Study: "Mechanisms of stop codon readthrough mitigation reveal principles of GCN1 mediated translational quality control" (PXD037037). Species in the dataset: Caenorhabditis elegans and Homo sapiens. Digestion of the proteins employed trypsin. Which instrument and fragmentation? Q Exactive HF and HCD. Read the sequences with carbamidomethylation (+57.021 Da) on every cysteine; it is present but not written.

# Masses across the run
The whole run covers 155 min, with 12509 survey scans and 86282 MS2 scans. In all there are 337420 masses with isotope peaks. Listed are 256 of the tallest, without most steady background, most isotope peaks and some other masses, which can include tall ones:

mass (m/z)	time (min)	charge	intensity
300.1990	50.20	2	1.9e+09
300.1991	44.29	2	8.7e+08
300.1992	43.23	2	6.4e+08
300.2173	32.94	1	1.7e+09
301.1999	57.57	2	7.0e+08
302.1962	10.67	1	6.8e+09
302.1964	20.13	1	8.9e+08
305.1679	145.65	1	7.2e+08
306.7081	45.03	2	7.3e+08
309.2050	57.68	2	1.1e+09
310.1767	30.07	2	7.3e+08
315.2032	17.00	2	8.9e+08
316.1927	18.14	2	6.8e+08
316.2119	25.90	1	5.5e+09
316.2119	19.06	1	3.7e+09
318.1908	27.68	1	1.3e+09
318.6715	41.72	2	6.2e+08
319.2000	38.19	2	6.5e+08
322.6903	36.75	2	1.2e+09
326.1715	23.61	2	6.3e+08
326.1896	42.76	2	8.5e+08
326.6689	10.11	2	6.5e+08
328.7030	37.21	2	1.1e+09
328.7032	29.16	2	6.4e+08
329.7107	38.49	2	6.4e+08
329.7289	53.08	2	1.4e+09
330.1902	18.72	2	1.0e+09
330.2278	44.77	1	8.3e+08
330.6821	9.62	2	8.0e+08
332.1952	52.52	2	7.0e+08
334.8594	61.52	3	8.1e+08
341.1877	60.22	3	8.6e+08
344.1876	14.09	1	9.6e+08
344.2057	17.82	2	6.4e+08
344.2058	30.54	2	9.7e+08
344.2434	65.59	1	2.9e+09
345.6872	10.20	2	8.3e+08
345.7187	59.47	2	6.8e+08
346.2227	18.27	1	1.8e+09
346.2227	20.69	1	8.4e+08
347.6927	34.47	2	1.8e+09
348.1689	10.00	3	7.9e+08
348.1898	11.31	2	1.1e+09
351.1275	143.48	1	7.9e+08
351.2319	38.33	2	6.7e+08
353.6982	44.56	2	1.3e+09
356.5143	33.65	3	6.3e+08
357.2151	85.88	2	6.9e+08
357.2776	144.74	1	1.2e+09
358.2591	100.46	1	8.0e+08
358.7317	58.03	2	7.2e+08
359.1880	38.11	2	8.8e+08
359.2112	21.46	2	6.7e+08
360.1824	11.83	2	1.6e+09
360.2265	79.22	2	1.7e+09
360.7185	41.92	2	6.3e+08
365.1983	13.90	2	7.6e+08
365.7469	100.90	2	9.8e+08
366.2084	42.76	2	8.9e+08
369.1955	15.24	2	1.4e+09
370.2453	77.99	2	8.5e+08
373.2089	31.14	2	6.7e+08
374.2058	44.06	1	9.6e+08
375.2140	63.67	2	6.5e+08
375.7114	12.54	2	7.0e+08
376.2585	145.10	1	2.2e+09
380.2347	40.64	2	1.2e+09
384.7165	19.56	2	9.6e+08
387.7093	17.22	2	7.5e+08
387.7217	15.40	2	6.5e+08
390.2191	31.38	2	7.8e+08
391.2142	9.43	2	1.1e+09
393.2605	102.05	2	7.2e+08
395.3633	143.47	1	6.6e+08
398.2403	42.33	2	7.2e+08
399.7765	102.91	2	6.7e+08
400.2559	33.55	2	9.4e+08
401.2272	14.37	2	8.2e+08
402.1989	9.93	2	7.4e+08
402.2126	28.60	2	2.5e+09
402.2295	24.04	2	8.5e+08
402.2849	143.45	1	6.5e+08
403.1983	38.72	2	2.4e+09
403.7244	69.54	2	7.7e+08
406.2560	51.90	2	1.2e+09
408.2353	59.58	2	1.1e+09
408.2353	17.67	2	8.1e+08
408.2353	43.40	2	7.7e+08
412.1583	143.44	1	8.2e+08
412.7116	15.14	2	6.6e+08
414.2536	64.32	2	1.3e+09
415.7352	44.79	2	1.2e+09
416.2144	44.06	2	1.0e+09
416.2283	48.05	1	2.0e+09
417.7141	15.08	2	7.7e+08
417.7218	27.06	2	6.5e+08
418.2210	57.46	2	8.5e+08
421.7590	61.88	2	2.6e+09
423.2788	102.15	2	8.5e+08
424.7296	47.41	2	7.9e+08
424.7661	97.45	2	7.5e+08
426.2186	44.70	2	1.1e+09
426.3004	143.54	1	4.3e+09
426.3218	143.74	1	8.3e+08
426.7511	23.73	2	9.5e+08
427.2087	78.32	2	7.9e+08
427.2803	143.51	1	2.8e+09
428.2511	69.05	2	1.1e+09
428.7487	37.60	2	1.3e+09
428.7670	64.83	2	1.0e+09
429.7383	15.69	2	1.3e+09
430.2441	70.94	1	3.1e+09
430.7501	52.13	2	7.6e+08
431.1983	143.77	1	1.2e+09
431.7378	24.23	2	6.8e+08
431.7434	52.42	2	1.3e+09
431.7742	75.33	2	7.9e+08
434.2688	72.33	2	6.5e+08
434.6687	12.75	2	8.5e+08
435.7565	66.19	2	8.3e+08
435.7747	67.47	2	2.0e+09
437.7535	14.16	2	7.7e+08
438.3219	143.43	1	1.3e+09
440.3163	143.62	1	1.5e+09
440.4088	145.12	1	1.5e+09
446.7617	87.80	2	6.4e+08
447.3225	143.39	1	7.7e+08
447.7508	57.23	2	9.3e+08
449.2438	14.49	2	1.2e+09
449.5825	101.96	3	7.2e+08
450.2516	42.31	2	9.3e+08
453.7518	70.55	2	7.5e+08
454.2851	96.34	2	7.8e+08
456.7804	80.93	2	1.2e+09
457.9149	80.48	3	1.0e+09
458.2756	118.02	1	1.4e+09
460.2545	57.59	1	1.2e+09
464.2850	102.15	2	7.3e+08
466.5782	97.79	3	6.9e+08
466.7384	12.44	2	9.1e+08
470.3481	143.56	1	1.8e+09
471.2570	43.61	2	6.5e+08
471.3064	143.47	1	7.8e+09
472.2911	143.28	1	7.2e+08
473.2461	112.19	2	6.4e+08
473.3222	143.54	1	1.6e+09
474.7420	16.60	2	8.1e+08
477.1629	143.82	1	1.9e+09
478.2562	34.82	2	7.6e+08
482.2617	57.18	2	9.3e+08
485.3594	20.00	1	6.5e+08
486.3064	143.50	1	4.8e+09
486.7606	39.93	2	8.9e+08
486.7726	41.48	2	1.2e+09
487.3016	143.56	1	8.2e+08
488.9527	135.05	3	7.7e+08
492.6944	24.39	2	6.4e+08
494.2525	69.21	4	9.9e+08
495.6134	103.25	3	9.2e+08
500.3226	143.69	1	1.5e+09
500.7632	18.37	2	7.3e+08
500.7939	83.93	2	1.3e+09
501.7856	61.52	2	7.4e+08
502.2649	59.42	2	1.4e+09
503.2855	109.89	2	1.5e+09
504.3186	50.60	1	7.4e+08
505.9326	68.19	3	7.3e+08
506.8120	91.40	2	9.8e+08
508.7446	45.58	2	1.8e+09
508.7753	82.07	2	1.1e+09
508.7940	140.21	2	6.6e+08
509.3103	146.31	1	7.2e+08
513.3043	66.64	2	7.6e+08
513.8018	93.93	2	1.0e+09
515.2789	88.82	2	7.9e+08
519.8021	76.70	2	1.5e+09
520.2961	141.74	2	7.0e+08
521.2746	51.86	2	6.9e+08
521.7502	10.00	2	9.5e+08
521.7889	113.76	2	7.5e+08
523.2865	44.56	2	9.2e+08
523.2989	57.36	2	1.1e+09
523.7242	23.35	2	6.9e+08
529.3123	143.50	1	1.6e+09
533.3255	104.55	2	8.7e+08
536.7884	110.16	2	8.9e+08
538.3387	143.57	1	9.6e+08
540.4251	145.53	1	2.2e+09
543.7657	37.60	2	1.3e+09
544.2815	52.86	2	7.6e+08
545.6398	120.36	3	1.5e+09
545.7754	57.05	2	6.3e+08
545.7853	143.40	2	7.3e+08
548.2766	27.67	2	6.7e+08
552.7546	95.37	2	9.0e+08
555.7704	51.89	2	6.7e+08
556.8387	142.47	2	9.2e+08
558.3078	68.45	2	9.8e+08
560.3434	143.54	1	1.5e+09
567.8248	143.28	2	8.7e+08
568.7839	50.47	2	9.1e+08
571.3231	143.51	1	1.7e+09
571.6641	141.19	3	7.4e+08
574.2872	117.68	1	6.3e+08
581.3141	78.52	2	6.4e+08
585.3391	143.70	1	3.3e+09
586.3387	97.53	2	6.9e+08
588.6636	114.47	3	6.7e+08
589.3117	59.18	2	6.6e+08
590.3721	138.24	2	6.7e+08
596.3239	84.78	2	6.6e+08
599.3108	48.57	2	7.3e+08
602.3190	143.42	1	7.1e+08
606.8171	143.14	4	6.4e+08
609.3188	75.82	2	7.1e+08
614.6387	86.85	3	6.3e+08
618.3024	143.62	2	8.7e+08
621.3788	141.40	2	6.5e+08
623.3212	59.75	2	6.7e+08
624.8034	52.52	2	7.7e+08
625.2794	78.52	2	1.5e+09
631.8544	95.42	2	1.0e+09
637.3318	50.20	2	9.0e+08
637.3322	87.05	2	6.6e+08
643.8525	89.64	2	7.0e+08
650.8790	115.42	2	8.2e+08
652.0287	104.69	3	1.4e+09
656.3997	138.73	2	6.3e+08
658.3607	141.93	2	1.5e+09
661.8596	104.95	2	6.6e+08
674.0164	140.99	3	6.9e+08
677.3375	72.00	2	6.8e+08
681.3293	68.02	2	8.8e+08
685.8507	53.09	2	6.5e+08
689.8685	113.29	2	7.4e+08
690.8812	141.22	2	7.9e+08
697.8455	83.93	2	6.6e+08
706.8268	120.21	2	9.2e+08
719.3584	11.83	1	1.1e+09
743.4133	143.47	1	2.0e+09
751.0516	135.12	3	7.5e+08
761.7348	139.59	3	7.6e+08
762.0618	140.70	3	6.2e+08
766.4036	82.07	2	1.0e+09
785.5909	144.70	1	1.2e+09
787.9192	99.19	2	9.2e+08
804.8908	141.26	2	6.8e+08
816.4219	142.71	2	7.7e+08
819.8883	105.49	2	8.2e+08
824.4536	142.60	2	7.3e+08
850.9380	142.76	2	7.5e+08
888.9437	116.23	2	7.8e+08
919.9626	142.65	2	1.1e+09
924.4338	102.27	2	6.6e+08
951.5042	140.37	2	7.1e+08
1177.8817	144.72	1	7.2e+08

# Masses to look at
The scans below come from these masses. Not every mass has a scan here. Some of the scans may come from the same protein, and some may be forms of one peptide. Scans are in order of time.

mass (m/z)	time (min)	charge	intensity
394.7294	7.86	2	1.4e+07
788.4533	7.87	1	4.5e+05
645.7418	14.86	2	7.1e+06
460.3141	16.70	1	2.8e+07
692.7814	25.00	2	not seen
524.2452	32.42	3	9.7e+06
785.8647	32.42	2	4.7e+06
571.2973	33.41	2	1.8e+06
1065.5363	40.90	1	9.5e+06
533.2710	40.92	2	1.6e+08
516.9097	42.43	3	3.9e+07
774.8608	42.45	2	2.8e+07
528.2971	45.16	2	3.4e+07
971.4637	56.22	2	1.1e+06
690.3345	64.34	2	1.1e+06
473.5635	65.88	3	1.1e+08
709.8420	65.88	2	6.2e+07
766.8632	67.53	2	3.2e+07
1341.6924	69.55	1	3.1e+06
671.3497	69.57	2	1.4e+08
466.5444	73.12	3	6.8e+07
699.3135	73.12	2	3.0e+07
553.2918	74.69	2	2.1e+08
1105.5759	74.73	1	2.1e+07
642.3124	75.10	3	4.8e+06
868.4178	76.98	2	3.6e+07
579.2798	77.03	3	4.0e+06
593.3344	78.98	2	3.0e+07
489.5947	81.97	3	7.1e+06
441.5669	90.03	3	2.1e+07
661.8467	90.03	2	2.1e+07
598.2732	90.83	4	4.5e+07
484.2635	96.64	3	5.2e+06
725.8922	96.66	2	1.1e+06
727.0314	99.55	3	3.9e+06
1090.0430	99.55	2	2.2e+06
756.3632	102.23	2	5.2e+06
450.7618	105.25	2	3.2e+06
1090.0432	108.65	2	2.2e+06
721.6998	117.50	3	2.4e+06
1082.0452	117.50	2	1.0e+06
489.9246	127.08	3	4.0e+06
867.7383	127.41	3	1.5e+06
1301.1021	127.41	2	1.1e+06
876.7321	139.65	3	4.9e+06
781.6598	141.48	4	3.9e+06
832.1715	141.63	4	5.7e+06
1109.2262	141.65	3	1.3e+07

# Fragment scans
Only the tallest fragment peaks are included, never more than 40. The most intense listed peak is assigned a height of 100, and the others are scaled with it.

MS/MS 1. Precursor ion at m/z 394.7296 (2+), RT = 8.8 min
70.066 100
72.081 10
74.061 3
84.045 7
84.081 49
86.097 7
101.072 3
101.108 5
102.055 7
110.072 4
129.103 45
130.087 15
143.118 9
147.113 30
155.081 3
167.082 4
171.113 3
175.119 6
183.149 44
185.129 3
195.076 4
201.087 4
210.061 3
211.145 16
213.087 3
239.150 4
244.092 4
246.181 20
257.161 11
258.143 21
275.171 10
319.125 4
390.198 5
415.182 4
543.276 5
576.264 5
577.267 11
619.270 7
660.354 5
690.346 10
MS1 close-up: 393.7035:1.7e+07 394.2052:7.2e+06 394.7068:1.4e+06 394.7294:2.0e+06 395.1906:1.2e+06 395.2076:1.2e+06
Annotation: imm(V) (72.081), imm(E-H2O) (84.045), imm(K-NH3) (84.081), a1 (101.108), imm(E) (102.055), y1-H2O (129.103), y1-NH3 (130.087), y1 (147.113), y2 (246.181), b5 (543.276), y6 (660.354)
Proposed sequence: KAEVDVK - 0.85 / LTVNDVK - 0.10
The evidence is split between these peptides.

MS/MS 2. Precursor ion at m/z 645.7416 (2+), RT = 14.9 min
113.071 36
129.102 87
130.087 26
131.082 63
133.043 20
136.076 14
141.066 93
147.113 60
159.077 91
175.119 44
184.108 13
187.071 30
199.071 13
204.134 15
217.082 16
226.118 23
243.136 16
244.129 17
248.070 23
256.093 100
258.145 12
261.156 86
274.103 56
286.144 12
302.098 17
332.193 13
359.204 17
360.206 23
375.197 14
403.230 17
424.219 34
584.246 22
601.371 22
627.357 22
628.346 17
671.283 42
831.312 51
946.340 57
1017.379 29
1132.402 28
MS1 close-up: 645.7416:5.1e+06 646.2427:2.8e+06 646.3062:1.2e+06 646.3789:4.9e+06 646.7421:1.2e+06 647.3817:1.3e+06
Annotation: y1-H2O (129.102), y1-NH3 (130.087), a2 (131.082), imm(C(cam)) (133.043), imm(Y) (136.076), b2-H2O (141.066), y1 (147.113), b2 (159.077), int. DA (187.071), int. TD-H2O (199.071), int. TD (217.082), y2-NH3 (244.129), int. CS (248.070), b3-H2O (256.093), y2 (261.156), b3 (274.103), int. DAD (302.098), y3 (424.219), y4 (584.246), y5 (671.283), y6 (831.312), y7 (946.340), y8 (1017.379), y9 (1132.402)
Proposed sequence: GTDADCSCYNK - 0.99

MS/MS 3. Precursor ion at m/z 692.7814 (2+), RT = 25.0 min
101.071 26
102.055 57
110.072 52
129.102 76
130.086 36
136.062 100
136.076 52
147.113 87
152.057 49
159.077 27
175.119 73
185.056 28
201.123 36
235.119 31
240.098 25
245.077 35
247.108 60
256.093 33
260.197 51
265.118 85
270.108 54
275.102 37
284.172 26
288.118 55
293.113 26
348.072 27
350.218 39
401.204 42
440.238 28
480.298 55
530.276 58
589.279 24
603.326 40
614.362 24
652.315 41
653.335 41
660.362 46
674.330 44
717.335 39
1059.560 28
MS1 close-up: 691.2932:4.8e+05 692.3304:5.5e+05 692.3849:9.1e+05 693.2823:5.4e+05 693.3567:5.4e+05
Annotation: a1 (102.055), imm(H) (110.072), y1-H2O (129.102), y1-NH3 (130.086), imm(Y) (136.076), y1 (147.113), a2 (265.118), b2-H2O (275.102), y2 (284.172), b2 (293.113), y5 (589.279), y7-CH4SO (653.335), y7 (717.335)
Proposed sequence: EYEDMGASAM[Oxidation]HK - 0.90

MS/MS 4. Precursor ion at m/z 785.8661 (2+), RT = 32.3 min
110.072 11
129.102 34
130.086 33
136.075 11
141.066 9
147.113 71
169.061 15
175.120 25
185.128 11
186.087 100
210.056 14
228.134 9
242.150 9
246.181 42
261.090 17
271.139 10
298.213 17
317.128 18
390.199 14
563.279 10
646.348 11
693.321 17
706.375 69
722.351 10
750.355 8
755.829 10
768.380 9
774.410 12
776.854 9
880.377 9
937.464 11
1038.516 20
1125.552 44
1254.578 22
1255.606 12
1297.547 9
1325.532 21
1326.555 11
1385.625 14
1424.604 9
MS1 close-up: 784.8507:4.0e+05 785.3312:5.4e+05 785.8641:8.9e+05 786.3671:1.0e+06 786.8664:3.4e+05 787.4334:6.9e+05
Annotation: y1-H2O (129.102), y1-NH3 (130.086), imm(Y) (136.075), y1 (147.113), b2-NH3 (169.061), b2 (186.087), y2 (246.181), int. ME (261.090), b3 (317.128), y9 2+ (563.279), y5 (646.348), y11 2+ (693.321), y12 2+ (750.355), y6 (774.410), precursor-H2O 2+ (776.854), y7 (937.464), y8 (1038.516), y9 (1125.552), y10 (1254.578), a11 (1297.547), b11 (1325.532), y11 (1385.625), b12 (1424.604)
Proposed sequence: ANMESTYQRDEVK - 0.99

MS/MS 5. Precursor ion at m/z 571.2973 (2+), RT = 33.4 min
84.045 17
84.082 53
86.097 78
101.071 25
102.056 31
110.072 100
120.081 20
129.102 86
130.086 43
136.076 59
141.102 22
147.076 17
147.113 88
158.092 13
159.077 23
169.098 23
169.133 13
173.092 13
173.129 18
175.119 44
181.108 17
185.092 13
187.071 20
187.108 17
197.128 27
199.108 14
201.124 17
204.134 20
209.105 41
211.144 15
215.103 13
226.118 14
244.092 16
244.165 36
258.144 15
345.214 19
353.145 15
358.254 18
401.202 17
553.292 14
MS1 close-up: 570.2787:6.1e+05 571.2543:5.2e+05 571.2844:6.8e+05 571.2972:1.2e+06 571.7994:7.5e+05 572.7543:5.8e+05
Annotation: imm(E-H2O) (84.045), imm(K-NH3) (84.082), imm(L/I) (86.097), imm(E) (102.056), imm(H) (110.072), y1-H2O (129.102), y1-NH3 (130.086), y1 (147.113), a2 (181.108), b2 (209.105), y2-H2O (258.144)
Proposed sequence: HAETLSLNEK - 0.60

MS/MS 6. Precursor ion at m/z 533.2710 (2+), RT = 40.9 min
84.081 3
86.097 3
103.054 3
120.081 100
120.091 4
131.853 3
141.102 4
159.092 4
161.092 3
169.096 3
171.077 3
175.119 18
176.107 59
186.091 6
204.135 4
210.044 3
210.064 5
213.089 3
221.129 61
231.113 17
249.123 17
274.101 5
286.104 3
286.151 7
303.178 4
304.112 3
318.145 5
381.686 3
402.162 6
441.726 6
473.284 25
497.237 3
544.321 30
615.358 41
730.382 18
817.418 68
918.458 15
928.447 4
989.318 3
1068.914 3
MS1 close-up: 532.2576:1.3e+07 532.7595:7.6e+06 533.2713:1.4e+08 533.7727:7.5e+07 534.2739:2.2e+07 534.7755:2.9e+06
Annotation: imm(L/I) (86.097), imm(F) (120.081), y1 (175.119), a2 (221.129), b2-H2O (231.113), b2 (249.123), int. SDA (274.101), int. TSD-H2O (286.104), y2-NH3 (286.151), y2 (303.178), int. TSD (304.112), b3-H2O (318.145), y4 (473.284), y5 (544.321), y6 (615.358), y7 (730.382), y8 (817.418), y9 (918.458)
Proposed sequence: FTSDAAGIQR - 0.99

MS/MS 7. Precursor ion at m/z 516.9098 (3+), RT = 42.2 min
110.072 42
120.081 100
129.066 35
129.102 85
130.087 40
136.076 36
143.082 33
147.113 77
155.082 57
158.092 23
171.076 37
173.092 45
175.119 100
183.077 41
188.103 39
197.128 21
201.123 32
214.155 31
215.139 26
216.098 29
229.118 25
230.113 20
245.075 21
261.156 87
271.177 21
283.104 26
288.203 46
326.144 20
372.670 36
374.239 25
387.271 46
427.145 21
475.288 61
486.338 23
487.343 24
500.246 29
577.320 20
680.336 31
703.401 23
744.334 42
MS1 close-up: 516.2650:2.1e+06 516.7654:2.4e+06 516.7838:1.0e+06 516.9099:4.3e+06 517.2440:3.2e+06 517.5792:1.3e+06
Annotation: imm(H) (110.072), imm(F) (120.081), y1-H2O (129.102), y1-NH3 (130.087), y1 (147.113), y3-H2O 2+ (173.092), a2 (188.103), b2 (216.098), b3-H2O (326.144), y6 2+ (372.670), y4 (500.246), y6-CH4SO (680.336), y6 (744.334)
Proposed sequence: NTQIFSNPM[Oxidation]HTDK - 0.90

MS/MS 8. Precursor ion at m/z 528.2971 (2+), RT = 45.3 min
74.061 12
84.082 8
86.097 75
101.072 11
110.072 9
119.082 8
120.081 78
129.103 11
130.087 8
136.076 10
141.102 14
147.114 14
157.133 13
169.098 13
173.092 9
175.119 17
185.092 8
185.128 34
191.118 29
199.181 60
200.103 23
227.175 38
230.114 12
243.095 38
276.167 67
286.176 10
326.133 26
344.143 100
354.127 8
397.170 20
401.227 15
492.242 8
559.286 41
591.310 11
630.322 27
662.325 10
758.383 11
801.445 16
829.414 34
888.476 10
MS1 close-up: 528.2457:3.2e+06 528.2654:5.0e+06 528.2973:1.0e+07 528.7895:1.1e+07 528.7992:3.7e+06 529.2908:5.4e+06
Annotation: imm(T) (74.061), imm(L/I) (86.097), imm(Q) (101.072), y1 (175.119), a2 (199.181), b2 (227.175), y2 (276.167), y5 (559.286), y6 (630.322), y7 (758.383), y8 (829.414)
Proposed sequence: LLAQAPADTR - 0.99

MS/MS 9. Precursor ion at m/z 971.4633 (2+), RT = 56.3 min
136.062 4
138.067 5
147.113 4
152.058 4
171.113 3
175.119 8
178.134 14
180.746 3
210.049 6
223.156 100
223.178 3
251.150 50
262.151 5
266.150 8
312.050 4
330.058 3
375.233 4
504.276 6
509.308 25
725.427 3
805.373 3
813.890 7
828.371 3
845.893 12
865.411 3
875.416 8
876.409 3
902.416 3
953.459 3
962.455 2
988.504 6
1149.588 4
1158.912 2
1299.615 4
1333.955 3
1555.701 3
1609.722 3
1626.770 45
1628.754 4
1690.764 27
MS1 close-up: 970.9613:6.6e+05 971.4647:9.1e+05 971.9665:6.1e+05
Annotation: y1 (175.119), a2 (223.156), b2 (251.150), y2 (262.151), y3 (375.233), y4 (504.276), y14-CH4SO 2+ (813.890), y14 2+ (845.893), y7 (875.416), y15 2+ (902.416), precursor-NH3 2+ (962.455), y8 (988.504), y14-CH4SO (1626.770), y14 (1690.764)
Proposed sequence: HIPTEM[Oxidation]NNLNQEEISR with an M+1 precursor - 0.95

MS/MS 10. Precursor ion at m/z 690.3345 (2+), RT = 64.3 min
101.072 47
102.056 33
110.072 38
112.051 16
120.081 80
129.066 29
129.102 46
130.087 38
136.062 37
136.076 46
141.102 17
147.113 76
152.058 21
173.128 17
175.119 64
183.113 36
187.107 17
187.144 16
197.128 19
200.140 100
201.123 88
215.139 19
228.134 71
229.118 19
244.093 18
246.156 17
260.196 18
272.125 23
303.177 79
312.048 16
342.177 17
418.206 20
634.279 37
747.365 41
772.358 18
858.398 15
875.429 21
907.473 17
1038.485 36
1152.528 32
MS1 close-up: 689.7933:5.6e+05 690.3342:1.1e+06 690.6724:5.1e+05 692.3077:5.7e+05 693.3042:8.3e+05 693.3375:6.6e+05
Annotation: imm(Q) (101.072), imm(Y) (136.076), y1 (175.119), int. LT-CO (187.144), int. LT-H2O (197.128), a2 (200.140), int. LT (215.139), b2 (228.134), int. DQ (244.093), y2 (303.177), b3 (342.177), y3 (418.206), y5 (634.279), y6 (747.365), y7-NH3 (858.398), y7 (875.429), y8 (1038.485), y9 (1152.528)
Proposed sequence: NLNYQLTDDQR - 0.99

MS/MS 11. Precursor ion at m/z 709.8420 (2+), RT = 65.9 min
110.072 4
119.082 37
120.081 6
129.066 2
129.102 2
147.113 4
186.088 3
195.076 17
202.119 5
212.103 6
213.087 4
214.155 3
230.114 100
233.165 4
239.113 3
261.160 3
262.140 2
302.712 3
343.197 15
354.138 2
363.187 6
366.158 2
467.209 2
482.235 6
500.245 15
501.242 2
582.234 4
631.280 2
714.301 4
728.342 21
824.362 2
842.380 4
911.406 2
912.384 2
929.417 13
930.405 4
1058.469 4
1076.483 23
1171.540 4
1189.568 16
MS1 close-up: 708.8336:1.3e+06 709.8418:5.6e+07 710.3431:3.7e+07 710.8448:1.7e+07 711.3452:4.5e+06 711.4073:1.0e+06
Annotation: imm(H) (110.072), imm(F) (120.081), y1-H2O (129.102), y1 (147.113), a2 (202.119), b2-H2O (212.103), b2-NH3 (213.087), b2 (230.114), int. IF-CO (233.165), int. HT (239.113), int. IF (261.160), y2 (262.140), b3 (343.197), int. HTD (354.138), y3 (363.187), int. PMH (366.158), int. PMHT (467.209), y4-H2O (482.235), y4 (500.245), int. PMHTD (582.234), y5 (631.280), y6 (728.342), y7 (842.380), y8-H2O (911.406), y8-NH3 (912.384), y8 (929.417), y9-H2O (1058.469), y9 (1076.483), y10 (1189.568)
Proposed sequence: TQIFSNPMHTDK - 0.99

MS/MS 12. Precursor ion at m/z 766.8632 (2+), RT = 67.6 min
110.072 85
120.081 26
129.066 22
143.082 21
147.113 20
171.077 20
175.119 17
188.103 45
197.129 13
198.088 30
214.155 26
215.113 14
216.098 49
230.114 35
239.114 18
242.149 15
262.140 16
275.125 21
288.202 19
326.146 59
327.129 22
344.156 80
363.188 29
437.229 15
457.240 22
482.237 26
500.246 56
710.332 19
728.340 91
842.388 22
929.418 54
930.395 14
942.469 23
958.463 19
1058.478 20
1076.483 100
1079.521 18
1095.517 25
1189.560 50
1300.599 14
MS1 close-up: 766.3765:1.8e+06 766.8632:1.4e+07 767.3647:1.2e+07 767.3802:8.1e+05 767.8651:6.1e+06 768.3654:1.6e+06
Against scan 7, the neutral mass is about 16.00 Da lighter. Shared peaks include scan 7's b2, y1 and y4. Shifted by that mass: that scan's y6 to 728.340.
Annotation: imm(H) (110.072), imm(F) (120.081), y1 (147.113), a2 (188.103), b2-H2O (198.088), int. QI-CO (214.155), b2 (216.098), int. TQ (230.114), int. HT (239.114), int. QI (242.149), y2 (262.140), b3-H2O (326.146), b3-NH3 (327.129), b3 (344.156), y3 (363.188), b4 (457.240), y4-H2O (482.237), y4 (500.246), y6-H2O (710.332), y6 (728.340), y7 (842.388), y8 (929.418), y9-H2O (1058.478), y9 (1076.483), y10 (1189.560), y11-NH3 (1300.599)
Proposed sequence: NTQIFSNPMHTDK - 0.99

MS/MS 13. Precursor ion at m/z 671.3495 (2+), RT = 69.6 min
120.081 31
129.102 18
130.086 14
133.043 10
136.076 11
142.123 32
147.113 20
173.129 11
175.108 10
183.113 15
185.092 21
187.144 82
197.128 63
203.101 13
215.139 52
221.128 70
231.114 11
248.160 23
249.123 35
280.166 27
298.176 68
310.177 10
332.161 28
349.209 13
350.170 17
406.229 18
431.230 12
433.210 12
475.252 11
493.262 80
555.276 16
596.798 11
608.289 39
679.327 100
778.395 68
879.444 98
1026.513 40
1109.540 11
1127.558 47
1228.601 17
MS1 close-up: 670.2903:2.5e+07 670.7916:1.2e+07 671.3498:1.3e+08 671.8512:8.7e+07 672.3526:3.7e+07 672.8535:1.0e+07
Annotation: imm(F) (120.081), y1-H2O (129.102), y1-NH3 (130.086), y1 (147.113), int. TT-CO (175.108), int. TT-H2O (185.092), a2 (187.144), b2-H2O (197.128), int. TT (203.101), b2 (215.139), int. TF-CO (221.128), int. TF-H2O (231.114), y2 (248.160), int. TF (249.123), b3-H2O (298.176), int. TTF-H2O (332.161), y3 (349.209), int. TTF (350.170), y4 (406.229), y5-H2O (475.252), y5 (493.262), y11-H2O 2+ (555.276), y6 (608.289), y7 (679.327), y8 (778.395), y9 (879.444), y10 (1026.513), y11-H2O (1109.540), y11 (1127.558), y12 (1228.601)
Proposed sequence: ITTFTVADSGTTK - 0.99

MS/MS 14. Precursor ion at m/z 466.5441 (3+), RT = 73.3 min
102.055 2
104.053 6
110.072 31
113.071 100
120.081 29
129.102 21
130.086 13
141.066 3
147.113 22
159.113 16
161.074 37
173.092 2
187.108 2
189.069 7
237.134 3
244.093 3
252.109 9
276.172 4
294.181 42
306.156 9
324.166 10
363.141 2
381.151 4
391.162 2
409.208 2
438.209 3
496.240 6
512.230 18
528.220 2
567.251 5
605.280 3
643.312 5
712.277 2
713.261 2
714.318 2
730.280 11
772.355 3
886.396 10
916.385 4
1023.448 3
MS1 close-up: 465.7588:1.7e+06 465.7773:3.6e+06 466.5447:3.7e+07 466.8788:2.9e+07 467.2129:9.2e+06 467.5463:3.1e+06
Annotation: imm(E) (102.055), imm(M) (104.053), imm(H) (110.072), imm(F) (120.081), y1-H2O (129.102), y1-NH3 (130.086), y1 (147.113), int. SV-CO (159.113), a2 (161.074), int. SV (187.108), b2 (189.069), int. VH (237.134), int. NE (244.093), int. HN (252.109), y2-H2O (276.172), y2 (294.181), int. SVH-H2O (306.156), int. SVH (324.166), int. HNE-H2O (363.141), int. HNE (381.151), int. NEF (391.162), y3 (409.208), int. SVHN (438.209), y4 (496.240), b5 (512.230), int. HNEF (528.220), y10 2+ (605.280), y5 (643.312), y6 (772.355), y7 (886.396), y8 (1023.448)
Proposed sequence: GMSVHNEFSDFK - 0.99

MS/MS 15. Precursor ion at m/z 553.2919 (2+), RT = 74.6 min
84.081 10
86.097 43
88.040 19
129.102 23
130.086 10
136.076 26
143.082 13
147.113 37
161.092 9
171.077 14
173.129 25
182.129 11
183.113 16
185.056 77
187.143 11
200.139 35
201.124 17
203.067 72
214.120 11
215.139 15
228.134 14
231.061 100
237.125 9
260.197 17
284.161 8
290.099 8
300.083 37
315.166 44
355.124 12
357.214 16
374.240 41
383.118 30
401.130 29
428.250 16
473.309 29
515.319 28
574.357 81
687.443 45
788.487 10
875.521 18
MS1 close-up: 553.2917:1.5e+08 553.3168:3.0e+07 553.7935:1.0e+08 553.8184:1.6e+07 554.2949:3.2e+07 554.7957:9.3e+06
Annotation: imm(K-NH3) (84.081), imm(L/I) (86.097), a1 (88.040), y1-H2O (129.102), y1-NH3 (130.086), y1 (147.113), int. TV-CO (173.129), int. TV-H2O (183.113), int. TI-CO (187.143), int. NI-CO (200.139), int. TV (201.124), a2 (203.067), int. VN (214.120), int. TI (215.139), int. NI (228.134), b2 (231.061), y2 (260.197), a3 (290.099), b3-H2O (300.083), int. TVN (315.166), y3-NH3 (357.214), y3 (374.240), b4-H2O (401.130), int. ITVN (428.250), y4 (473.309), y5 (574.357), y6 (687.443), y7 (788.487), y8 (875.521)
Proposed sequence: DDSTITVNIK - 0.99

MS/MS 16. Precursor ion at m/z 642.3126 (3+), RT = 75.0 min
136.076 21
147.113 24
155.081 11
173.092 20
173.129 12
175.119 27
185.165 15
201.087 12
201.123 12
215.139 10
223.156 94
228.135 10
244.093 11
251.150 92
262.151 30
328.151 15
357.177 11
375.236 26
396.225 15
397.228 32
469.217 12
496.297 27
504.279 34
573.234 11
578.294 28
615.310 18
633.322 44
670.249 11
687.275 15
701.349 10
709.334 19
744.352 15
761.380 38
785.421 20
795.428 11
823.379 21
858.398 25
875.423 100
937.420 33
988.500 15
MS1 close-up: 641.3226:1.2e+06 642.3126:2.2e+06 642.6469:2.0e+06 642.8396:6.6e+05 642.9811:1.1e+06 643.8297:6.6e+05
Annotation: int. IS-CO (173.129), y1 (175.119), int. IS (201.123), a2 (223.156), int. NL (228.135), b2 (251.150), y2 (262.151), int. PTE (328.151), y3 (375.236), b8 2+ (469.217), y4 (504.279), int. PTEMN (573.234), b5 (578.294), y5-H2O (615.310), y5 (633.322), int. PTEMNN (687.275), b6 (709.334), y6-NH3 (744.352), y6 (761.380), b7 (823.379), y7-NH3 (858.398), y7 (875.423), b8 (937.420), y8 (988.500)
Proposed sequence: HIPTEMNNLNQEEISR - 0.99

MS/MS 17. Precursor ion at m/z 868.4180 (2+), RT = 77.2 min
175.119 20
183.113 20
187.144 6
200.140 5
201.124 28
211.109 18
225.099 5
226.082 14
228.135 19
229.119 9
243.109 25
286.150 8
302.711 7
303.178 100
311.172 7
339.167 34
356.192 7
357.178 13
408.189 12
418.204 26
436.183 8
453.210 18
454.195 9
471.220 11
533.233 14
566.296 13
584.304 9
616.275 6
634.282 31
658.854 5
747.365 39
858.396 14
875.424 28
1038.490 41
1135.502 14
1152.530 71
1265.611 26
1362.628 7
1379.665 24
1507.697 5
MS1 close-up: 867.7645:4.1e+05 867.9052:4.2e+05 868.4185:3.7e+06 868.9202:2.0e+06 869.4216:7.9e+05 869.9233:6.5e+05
Against scan 10, the neutral mass is about 356.17 Da heavier. The peaks in common include scan 10's y1, y2, y3, y5, y6, y7, y8 and y9. Shifted by that mass: that scan's b2 to 584.304 (b5 here).
Annotation: y1 (175.119), int. VQ-CO (200.140), a2 (201.124), b2-H2O (211.109), int. VQ (228.135), b2 (229.119), int. QN (243.109), y2-NH3 (286.150), y2 (303.178), b3-H2O (339.167), int. QNL (356.192), b3 (357.178), y3 (418.204), b4-H2O (453.210), b4-NH3 (454.195), b4 (471.220), y4 (533.233), b5-H2O (566.296), b5 (584.304), y5-H2O (616.275), y5 (634.282), y6 (747.365), y7-NH3 (858.396), y7 (875.424), y8 (1038.490), y9-NH3 (1135.502), y9 (1152.530), y10 (1265.611), y11-NH3 (1362.628), y11 (1379.665)
Proposed sequence: EVQNLNYQLTDDQR - 0.99

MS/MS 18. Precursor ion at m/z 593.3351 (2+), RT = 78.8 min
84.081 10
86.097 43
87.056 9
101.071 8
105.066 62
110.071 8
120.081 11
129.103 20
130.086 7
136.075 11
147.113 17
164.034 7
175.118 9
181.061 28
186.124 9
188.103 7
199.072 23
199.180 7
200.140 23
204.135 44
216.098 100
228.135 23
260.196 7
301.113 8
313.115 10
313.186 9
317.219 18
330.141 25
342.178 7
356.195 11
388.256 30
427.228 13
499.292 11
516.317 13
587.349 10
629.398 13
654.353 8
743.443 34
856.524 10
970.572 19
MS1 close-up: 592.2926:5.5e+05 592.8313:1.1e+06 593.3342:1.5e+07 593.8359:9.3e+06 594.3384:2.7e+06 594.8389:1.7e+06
Annotation: imm(K-NH3) (84.081), imm(L/I) (86.097), imm(N) (87.056), imm(Q) (101.071), y1-H2O (129.103), y1-NH3 (130.086), y1 (147.113), y2-H2O (186.124), a2 (188.103), b2-NH3 (199.072), int. NI-CO (200.140), y2 (204.135), b2 (216.098), int. NI (228.135), b3-NH3 (313.115), int. LQA (313.186), y3 (317.219), b3 (330.141), int. NIN (342.178), int. QNI (356.195), y4 (388.256), int. NLQA (427.228), y5-NH3 (499.292), y5 (516.317), y6 (629.398), y7 (743.443), y8 (856.524), y9 (970.572)
Proposed sequence: SQNINLQALGK - 0.99

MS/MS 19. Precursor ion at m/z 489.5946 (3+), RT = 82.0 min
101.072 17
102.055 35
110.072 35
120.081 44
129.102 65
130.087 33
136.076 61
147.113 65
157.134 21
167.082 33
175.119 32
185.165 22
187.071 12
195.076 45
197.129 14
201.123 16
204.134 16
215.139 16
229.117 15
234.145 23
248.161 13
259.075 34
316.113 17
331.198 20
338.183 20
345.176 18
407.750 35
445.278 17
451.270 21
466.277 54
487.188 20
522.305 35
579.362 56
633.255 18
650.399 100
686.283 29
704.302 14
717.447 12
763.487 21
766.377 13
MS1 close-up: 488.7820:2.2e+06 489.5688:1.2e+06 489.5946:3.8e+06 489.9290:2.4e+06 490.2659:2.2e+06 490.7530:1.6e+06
Annotation: a1 (101.072), imm(E) (102.055), y1-H2O (129.102), y1-NH3 (130.087), imm(Y) (136.076), y1 (147.113), int. DA (187.071), int. LD-CO (201.123), int. LD (229.117), b2-NH3 (259.075), int. DAE (316.113), y3 (466.277), b4-NH3 (487.188), y4 (579.362), y5 (650.399), b6-H2O (686.283), y6 (763.487)
Proposed sequence: QM[Oxidation]LDAEIAIYRK - 0.90

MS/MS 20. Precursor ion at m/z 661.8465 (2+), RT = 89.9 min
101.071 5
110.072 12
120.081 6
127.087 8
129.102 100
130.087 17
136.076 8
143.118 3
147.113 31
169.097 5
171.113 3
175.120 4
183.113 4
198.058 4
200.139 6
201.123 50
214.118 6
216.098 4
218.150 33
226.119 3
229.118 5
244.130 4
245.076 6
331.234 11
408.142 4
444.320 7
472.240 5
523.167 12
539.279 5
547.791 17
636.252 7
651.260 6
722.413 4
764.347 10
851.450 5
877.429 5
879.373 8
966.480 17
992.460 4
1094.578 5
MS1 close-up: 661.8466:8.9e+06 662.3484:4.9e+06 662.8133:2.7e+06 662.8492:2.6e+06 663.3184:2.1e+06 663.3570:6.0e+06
Annotation: y1-H2O (129.102), y1-NH3 (130.087), imm(Y) (136.076), y1 (147.113), y2-H2O (200.139), a2 (201.123), y2 (218.150), b2 (229.118), int. KD (244.130), int. DE (245.076), y3 (331.234), int. DEY (408.142), y4 (444.320), b4 (472.240), int. DEYD (523.167), y9-NH3 2+ (539.279), y9 2+ (547.791), y6 (722.413), b6 (764.347), y7 (851.450), b7 (879.373), y8 (966.480), b8 (992.460), y9 (1094.578)
Proposed sequence: DIKDEYDIIAK - 0.99

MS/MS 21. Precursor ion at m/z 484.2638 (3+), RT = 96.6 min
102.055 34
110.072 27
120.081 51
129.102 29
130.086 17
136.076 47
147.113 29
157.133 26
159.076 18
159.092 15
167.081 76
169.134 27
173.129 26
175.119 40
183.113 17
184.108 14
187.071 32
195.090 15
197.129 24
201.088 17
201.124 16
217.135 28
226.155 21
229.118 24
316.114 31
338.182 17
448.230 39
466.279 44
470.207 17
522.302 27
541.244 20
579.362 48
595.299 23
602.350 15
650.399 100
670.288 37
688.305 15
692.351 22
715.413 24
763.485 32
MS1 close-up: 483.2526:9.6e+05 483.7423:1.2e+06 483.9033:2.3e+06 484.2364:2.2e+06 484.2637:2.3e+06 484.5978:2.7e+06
Compared with scan 19, the neutral mass is about 15.99 Da lighter. Shared peaks include that scan's y1, y3, y4, y5 and y6.
Annotation: imm(E) (102.055), y1-H2O (129.102), y1-NH3 (130.086), imm(Y) (136.076), y1 (147.113), int. DAE (316.114), y3 (466.279), b4-H2O (470.207), b5-H2O (541.244), y4 (579.362), y5 (650.399), b6-H2O (670.288), b6 (688.305), y6 (763.485)
Proposed sequence: QMLDAEIAIYRK - 0.90

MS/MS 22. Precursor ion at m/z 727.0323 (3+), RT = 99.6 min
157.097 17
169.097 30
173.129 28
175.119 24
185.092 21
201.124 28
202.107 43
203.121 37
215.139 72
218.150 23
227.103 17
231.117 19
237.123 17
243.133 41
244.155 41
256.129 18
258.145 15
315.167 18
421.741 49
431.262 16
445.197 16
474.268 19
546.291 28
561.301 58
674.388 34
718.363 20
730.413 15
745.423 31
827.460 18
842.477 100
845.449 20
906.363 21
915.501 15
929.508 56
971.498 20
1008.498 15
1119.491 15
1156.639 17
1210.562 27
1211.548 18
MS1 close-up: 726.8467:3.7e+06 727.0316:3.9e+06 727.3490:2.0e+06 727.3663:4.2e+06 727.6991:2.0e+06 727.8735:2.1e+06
Annotation: int. VG (157.097), int. PA (169.097), int. SP (185.092), y2-NH3 (201.124), a2 (203.121), y2 (218.150), b2 (231.117), int. SPA (256.129), int. TVG (258.145), int. TVGG (315.167), y9 2+ (421.741), y5 (474.268), y6 (561.301), y7 (674.388), y8 (745.423), y9 (842.477), b9-H2O (906.363), y10 (929.508), b12-H2O (1119.491), y13 (1156.639)
Proposed sequence: MVTEM[Oxidation]GSATVGGISPALSANAAK - 0.85

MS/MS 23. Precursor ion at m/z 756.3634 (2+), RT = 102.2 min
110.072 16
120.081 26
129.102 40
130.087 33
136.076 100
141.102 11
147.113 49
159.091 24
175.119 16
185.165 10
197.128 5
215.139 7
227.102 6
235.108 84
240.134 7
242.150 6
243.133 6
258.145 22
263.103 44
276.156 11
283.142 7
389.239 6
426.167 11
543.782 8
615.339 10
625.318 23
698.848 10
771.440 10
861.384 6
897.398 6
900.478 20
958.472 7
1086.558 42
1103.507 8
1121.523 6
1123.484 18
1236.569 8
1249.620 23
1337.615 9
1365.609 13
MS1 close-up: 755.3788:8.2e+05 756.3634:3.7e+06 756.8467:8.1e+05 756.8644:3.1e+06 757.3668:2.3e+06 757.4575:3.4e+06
Annotation: imm(F) (120.081), y1-H2O (129.102), y1-NH3 (130.087), imm(Y) (136.076), y1 (147.113), imm(W) (159.091), int. EL-CO (215.139), int. PE (227.102), a2 (235.108), int. EL (243.133), y2-H2O (258.145), b2 (263.103), y2 (276.156), y3 (389.239), b3 (426.167), y8 2+ (543.782), y5 (615.339), y9 2+ (625.318), y10 2+ (698.848), y6 (771.440), y7 (900.478), y8 (1086.558), b8 (1123.484), b9 (1236.569), y9 (1249.620), a10 (1337.615), b10 (1365.609)
Proposed sequence: DFYWERPELEK - 0.99

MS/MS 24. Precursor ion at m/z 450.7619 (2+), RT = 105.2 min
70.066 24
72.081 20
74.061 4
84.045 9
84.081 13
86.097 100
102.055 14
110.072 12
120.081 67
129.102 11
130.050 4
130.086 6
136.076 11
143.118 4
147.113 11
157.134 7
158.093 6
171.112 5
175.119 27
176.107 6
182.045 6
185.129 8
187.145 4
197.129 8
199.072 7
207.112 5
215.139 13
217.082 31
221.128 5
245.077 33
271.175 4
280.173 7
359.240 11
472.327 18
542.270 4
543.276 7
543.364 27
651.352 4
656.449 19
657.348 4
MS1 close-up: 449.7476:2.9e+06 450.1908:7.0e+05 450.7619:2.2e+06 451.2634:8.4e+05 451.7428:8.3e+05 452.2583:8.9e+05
Annotation: imm(E-H2O) (84.045), imm(L/I) (86.097), imm(E) (102.055), int. LA-CO (157.134), y1-NH3 (158.093), y1 (175.119), int. LA (185.129), a2 (217.082), b2 (245.077), y2-NH3 (271.175), y3 (359.240), y4 (472.327), y5 (543.364), y6 (656.449)
Proposed sequence: N[Deamidated]ELALAIR - 0.50 / EDIAALLR - 0.45
The evidence is split between these peptides.

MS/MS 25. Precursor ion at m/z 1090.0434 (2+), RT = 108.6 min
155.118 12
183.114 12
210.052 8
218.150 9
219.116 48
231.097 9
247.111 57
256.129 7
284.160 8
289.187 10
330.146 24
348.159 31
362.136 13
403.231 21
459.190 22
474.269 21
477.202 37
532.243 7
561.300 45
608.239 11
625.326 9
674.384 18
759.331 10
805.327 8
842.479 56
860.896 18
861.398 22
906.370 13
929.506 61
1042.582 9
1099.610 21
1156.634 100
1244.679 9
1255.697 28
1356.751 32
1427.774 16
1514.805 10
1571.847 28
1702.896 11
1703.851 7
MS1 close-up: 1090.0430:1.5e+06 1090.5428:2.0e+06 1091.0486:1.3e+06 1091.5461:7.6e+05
Same neutral mass as scan 22, at another charge, but 9 min later. A modification may sit on another residue here, which would move the fragments between the two sites. Shared peaks include scan 22's y2, y5, y6, y7, y9, y10 and y13.
Annotation: b2-CH4SO (183.114), y2 (218.150), a2 (219.116), int. TE (231.097), b2 (247.111), int. SPA (256.129), b3-CH4SO (284.160), y3 (289.187), b3-H2O (330.146), b3 (348.159), int. TEM (362.136), y4 (403.231), b4-H2O (459.190), y5 (474.269), b4 (477.202), y6 (561.300), b5 (608.239), y7 (674.384), b8-CH4SO (759.331), b8-H2O (805.327), y9 (842.479), b9-H2O (906.370), y10 (929.506), y11 (1042.582), y12 (1099.610), y13 (1156.634), y14 (1255.697), y15 (1356.751), y16 (1427.774), y17 (1514.805), y18 (1571.847), y19 (1702.896)
Proposed sequence: M[Oxidation]VTEMGSATVGGISPALSANAAK - 0.99

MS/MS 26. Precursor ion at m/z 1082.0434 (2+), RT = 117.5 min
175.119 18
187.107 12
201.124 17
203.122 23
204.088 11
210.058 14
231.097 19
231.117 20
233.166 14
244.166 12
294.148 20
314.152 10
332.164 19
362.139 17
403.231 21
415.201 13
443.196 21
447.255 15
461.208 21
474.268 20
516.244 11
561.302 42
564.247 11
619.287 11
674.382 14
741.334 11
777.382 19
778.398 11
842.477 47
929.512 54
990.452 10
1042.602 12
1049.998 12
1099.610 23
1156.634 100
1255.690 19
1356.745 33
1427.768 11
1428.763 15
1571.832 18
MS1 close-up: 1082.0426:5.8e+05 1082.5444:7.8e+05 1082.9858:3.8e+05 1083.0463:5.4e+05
Relative to scan 25, this peptide measures about 16.00 Da lighter. Shared peaks include that scan's y10, y11, y12, y13, y14, y15, y16 and y18. Moved by the same mass: scan 25's b2 to 231.117, b3 to 332.164, b4 to 461.208.
Annotation: y2-NH3 (201.124), a2 (203.122), int. TE (231.097), b2 (231.117), b3-H2O (314.152), b3 (332.164), int. TEM (362.139), y4 (403.231), b4-H2O (443.196), b4 (461.208), y5 (474.268), y6 (561.302), y7 (674.382), y9 (842.477), y10 (929.512), y11 (1042.602), y12 (1099.610), y13 (1156.634), y14 (1255.690), y15 (1356.745), y16 (1427.768), y16 isotope (1428.763), y18 (1571.832)
Proposed sequence: MVTEMGSATVGGISPALSANAAK - 0.99

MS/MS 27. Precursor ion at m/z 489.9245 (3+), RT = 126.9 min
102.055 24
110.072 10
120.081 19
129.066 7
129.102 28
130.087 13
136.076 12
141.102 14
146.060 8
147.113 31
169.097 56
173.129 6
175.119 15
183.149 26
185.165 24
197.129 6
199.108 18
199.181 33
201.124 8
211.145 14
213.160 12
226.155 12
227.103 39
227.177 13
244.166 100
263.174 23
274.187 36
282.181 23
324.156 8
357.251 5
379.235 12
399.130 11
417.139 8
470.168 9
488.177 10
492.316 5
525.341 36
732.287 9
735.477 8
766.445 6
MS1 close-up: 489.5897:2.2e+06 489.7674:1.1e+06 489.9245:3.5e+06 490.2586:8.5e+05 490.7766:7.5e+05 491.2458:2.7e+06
Annotation: no assignments
Proposed sequence: unknown

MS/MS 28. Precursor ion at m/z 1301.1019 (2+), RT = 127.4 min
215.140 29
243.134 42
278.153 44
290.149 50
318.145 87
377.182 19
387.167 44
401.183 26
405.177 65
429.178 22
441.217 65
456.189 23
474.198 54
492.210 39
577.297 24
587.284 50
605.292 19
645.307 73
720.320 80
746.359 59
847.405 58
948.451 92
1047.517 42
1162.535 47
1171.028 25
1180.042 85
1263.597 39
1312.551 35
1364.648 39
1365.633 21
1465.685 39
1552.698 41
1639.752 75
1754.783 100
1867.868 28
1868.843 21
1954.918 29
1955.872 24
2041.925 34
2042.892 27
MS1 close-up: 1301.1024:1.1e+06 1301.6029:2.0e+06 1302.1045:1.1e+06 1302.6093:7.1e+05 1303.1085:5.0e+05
Annotation: a2 (215.140), b2 (243.134), y2 (278.153), int. PGY (318.145), int. PGYS (405.177), y3 (441.217), int. PGYSS (492.210), int. PGYSSI (605.292), y5 (645.307), y6 (746.359), b8 (847.405), y8 (948.451), y9 (1047.517), y10 (1162.535), y22-H2O 2+ (1171.028), y22 2+ (1180.042), y11 (1263.597), y12 (1364.648), y13 (1465.685), y14 (1552.698), y15 (1639.752), b17 (1754.783), y17 (1867.868), y18 (1954.918), y19 (2041.925)
Proposed sequence: IEPGYSSIDSSTTTDVTTTGFYMK - 0.99

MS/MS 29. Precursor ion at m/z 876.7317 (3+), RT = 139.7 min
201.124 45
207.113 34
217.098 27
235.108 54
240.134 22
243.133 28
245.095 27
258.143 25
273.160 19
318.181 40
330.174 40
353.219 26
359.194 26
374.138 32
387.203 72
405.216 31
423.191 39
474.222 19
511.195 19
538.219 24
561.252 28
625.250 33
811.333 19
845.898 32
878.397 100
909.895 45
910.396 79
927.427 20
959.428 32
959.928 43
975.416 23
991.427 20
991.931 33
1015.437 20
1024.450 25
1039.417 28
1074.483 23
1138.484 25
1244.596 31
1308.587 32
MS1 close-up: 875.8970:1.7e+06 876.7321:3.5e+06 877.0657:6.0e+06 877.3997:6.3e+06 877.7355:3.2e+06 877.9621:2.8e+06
Annotation: y2-H2O (258.143), b3 (318.181), y3-CH4SO (359.194), int. PM[Oxidation]E (374.138), b4-H2O (387.203), b4 (405.216), y3 (423.191), y4-CH4SO (474.222), int. PM[Oxidation]EH (511.195), y4 (538.219), y5-CH4SO (561.252), y5 (625.250), y6 (811.333), y15 2+ (909.895), y15 2+ isotope (910.396), y16-CH4SO 2+ (959.428), y16-CH4SO 2+ isotope (959.928), y8-CH4SO (975.416), y16 2+ (991.427), y16 2+ isotope (991.931), y8 (1039.417), y9-CH4SO (1074.483), y9 (1138.484), y11-CH4SO (1244.596), y11 (1308.587)
Proposed sequence: GLFSIEYPM[Oxidation]EHGIVNNWSDM[Oxidation]EK - 0.99

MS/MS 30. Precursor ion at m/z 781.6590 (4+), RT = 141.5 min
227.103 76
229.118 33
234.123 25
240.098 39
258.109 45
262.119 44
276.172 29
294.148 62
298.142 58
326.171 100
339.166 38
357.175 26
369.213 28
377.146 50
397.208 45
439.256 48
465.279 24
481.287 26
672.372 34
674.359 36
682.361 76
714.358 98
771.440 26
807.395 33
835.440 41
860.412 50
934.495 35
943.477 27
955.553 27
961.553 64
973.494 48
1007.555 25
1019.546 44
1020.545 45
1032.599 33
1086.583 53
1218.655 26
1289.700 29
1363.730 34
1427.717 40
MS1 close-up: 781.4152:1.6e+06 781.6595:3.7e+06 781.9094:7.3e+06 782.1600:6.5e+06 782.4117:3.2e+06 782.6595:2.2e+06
Annotation: y2 (294.148), b3 (298.142), int. PEV (326.171), a4 (369.213), b4 (397.208), int. PEVL (439.256), y6-CH4SO (672.372), y13-CH4SO 2+ (682.361), y13 2+ (714.358), y7-CH4SO (771.440), y14 2+ (807.395), y7 (835.440), y8 (934.495), y13 (1427.717)
Proposed sequence: APEVLFKPDLIGTEWPGMAHVVNQSIM[Oxidation]K - 0.90

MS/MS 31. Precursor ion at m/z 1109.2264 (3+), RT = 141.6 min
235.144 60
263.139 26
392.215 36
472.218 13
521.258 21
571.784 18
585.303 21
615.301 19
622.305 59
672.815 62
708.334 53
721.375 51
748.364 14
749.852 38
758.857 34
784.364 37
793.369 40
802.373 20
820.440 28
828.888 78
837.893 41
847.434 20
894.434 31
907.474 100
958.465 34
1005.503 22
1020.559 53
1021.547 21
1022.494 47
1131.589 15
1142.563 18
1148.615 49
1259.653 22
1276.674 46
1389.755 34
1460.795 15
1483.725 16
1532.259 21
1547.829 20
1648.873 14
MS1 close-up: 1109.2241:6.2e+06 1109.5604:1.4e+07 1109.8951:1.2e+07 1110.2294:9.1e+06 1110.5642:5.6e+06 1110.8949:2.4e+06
Annotation: a2 (235.144), b2 (263.139), y4 (392.215), int. PPYN (472.218), y5 (521.258), int. PPYNI (585.303), y6 (622.305), y7 (721.375), int. PPYNIY (748.364), y8 (820.440), b7 (847.434), y9 (907.474), y10 (1020.559), y11-NH3 (1131.589), y11 (1148.615), y12-NH3 (1259.653), y12 (1276.674), y13 (1389.755), y14 (1460.795), y29 2+ (1532.259), y15 (1547.829), y16 (1648.873)
Proposed sequence: VYPPYNIYVSAHSDATSALQQISVVTESGTK - 0.99

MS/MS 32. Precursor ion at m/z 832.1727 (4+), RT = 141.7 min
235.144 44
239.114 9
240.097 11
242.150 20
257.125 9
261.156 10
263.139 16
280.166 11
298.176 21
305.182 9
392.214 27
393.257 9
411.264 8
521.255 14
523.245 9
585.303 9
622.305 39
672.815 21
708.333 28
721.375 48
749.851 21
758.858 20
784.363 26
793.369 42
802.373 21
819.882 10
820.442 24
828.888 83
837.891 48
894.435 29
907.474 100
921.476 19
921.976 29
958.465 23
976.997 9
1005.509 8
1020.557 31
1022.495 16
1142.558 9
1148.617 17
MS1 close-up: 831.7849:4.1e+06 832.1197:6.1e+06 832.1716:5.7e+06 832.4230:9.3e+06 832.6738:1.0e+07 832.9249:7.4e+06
The same neutral mass as scan 31, in a different charge state and at about the same time. The peaks in common include scan 31's y4, y5, y6, y7, y8, y9, y10 and y11.
Annotation: a2 (235.144), b2 (263.139), y3 (305.182), y4 (392.214), y5 (521.255), int. PPYNI (585.303), y6 (622.305), y7 (721.375), y8 (820.442), y9 (907.474), y10 (1020.557), y11 (1148.617)
Proposed sequence: VYPPYNIYVSAHSDATSALQQISVVTESGTK - 0.90

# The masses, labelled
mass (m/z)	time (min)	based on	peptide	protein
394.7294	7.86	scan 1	KAEVDVK	ifb-1
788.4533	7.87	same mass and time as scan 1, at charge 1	KAEVDVK	ifb-1
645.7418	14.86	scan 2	GTDADCSCYNK	kola-4
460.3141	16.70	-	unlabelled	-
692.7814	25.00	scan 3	EYEDMGASAM[Oxidation]HK	arp-1
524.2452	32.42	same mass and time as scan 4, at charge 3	ANMESTYQRDEVK	ifb-1
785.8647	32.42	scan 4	ANMESTYQRDEVK	ifb-1
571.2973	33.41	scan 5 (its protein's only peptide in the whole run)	HAETLSLNEK (uncertain)	grk-1, if the peptide is right (rests on one peptide)
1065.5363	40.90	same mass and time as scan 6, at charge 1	FTSDAAGIQR	kola-4
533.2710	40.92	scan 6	FTSDAAGIQR	kola-4
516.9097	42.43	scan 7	NTQIFSNPM[Oxidation]HTDK	irg-8
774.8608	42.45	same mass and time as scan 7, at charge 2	NTQIFSNPM[Oxidation]HTDK	irg-8
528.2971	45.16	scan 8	LLAQAPADTR	ifb-1 (or a close relative)
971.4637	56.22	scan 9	HIPTEM[Oxidation]NNLNQEEISR with an M+1 precursor	algn-9
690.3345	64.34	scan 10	NLNYQLTDDQR	ifb-1
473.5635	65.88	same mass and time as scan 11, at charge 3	TQIFSNPMHTDK	irg-8
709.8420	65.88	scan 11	TQIFSNPMHTDK	irg-8
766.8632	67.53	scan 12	NTQIFSNPMHTDK	irg-8
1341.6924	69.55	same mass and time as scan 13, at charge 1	ITTFTVADSGTTK	kola-4
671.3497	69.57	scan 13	ITTFTVADSGTTK	kola-4
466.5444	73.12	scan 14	GMSVHNEFSDFK	irg-8
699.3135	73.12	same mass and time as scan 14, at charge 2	GMSVHNEFSDFK	irg-8
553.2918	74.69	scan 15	DDSTITVNIK	irg-8
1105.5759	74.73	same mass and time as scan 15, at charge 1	DDSTITVNIK	irg-8
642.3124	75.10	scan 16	HIPTEMNNLNQEEISR	algn-9
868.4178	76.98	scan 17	EVQNLNYQLTDDQR	ifb-1
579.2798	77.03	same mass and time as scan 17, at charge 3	EVQNLNYQLTDDQR	ifb-1
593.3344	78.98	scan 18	SQNINLQALGK	irg-8
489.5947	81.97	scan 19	QM[Oxidation]LDAEIAIYRK	ifb-1
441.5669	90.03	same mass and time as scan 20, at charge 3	DIKDEYDIIAK	ifb-1
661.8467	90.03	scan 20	DIKDEYDIIAK	ifb-1
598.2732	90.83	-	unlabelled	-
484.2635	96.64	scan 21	QMLDAEIAIYRK	ifb-1
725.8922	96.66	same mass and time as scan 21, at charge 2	QMLDAEIAIYRK	ifb-1
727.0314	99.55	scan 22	MVTEM[Oxidation]GSATVGGISPALSANAAK	ifb-1
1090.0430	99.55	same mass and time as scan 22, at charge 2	MVTEM[Oxidation]GSATVGGISPALSANAAK	ifb-1
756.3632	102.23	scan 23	DFYWERPELEK	DUF155 domain-containing protein (G5EEZ0)
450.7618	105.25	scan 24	N[Deamidated]ELALAIR (uncertain)	ifb-1 (or a close relative), if the peptide is right
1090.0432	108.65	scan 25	M[Oxidation]VTEMGSATVGGISPALSANAAK	ifb-1
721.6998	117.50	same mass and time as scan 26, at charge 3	MVTEMGSATVGGISPALSANAAK	ifb-1
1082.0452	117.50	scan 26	MVTEMGSATVGGISPALSANAAK	ifb-1
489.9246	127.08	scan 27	unlabelled	-
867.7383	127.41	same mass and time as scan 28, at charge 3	IEPGYSSIDSSTTTDVTTTGFYMK	irg-8
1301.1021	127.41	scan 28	IEPGYSSIDSSTTTDVTTTGFYMK	irg-8
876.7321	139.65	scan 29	GLFSIEYPM[Oxidation]EHGIVNNWSDM[Oxidation]EK	arp-1
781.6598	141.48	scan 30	APEVLFKPDLIGTEWPGMAHVVNQSIM[Oxidation]K	arp-1
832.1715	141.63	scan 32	VYPPYNIYVSAHSDATSALQQISVVTESGTK	irg-8
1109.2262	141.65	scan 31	VYPPYNIYVSAHSDATSALQQISVVTESGTK	irg-8

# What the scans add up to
- Scans 1, 4, 8, 10, 17, 19, 20, 21, 22, 25 and 26: 8 peptides of Intermediate filament protein ifb-1 (ifb-1, Q19289). These scans cover residues 50-72, 149-155, 271-280, 293-303, 327-339, 365-378 and 413-424 of its 589 residues. 1 of the peptides could also come from a close relative. Scan 24 may belong here too.
- Scans 2, 6 and 13: 3 peptides of VWFA domain-containing protein (kola-4, Q9XUT9). These scans cover residues 18-28, 101-113 and 483-492 of its 507 residues.
- Scans 3, 29 and 30: 3 peptides of Actin (arp-1, Q9NA98). These scans cover residues 66-87, 256-283 and 360-371 of its 374 residues.
- Scans 7, 11, 12, 14, 15, 18, 28, 31 and 32: 7 peptides of CUB_2 domain-containing protein (irg-8, H2L0Q1). These scans cover residues 30-72, 135-145, 193-205, 235-258 and 263-272 of its 386 residues.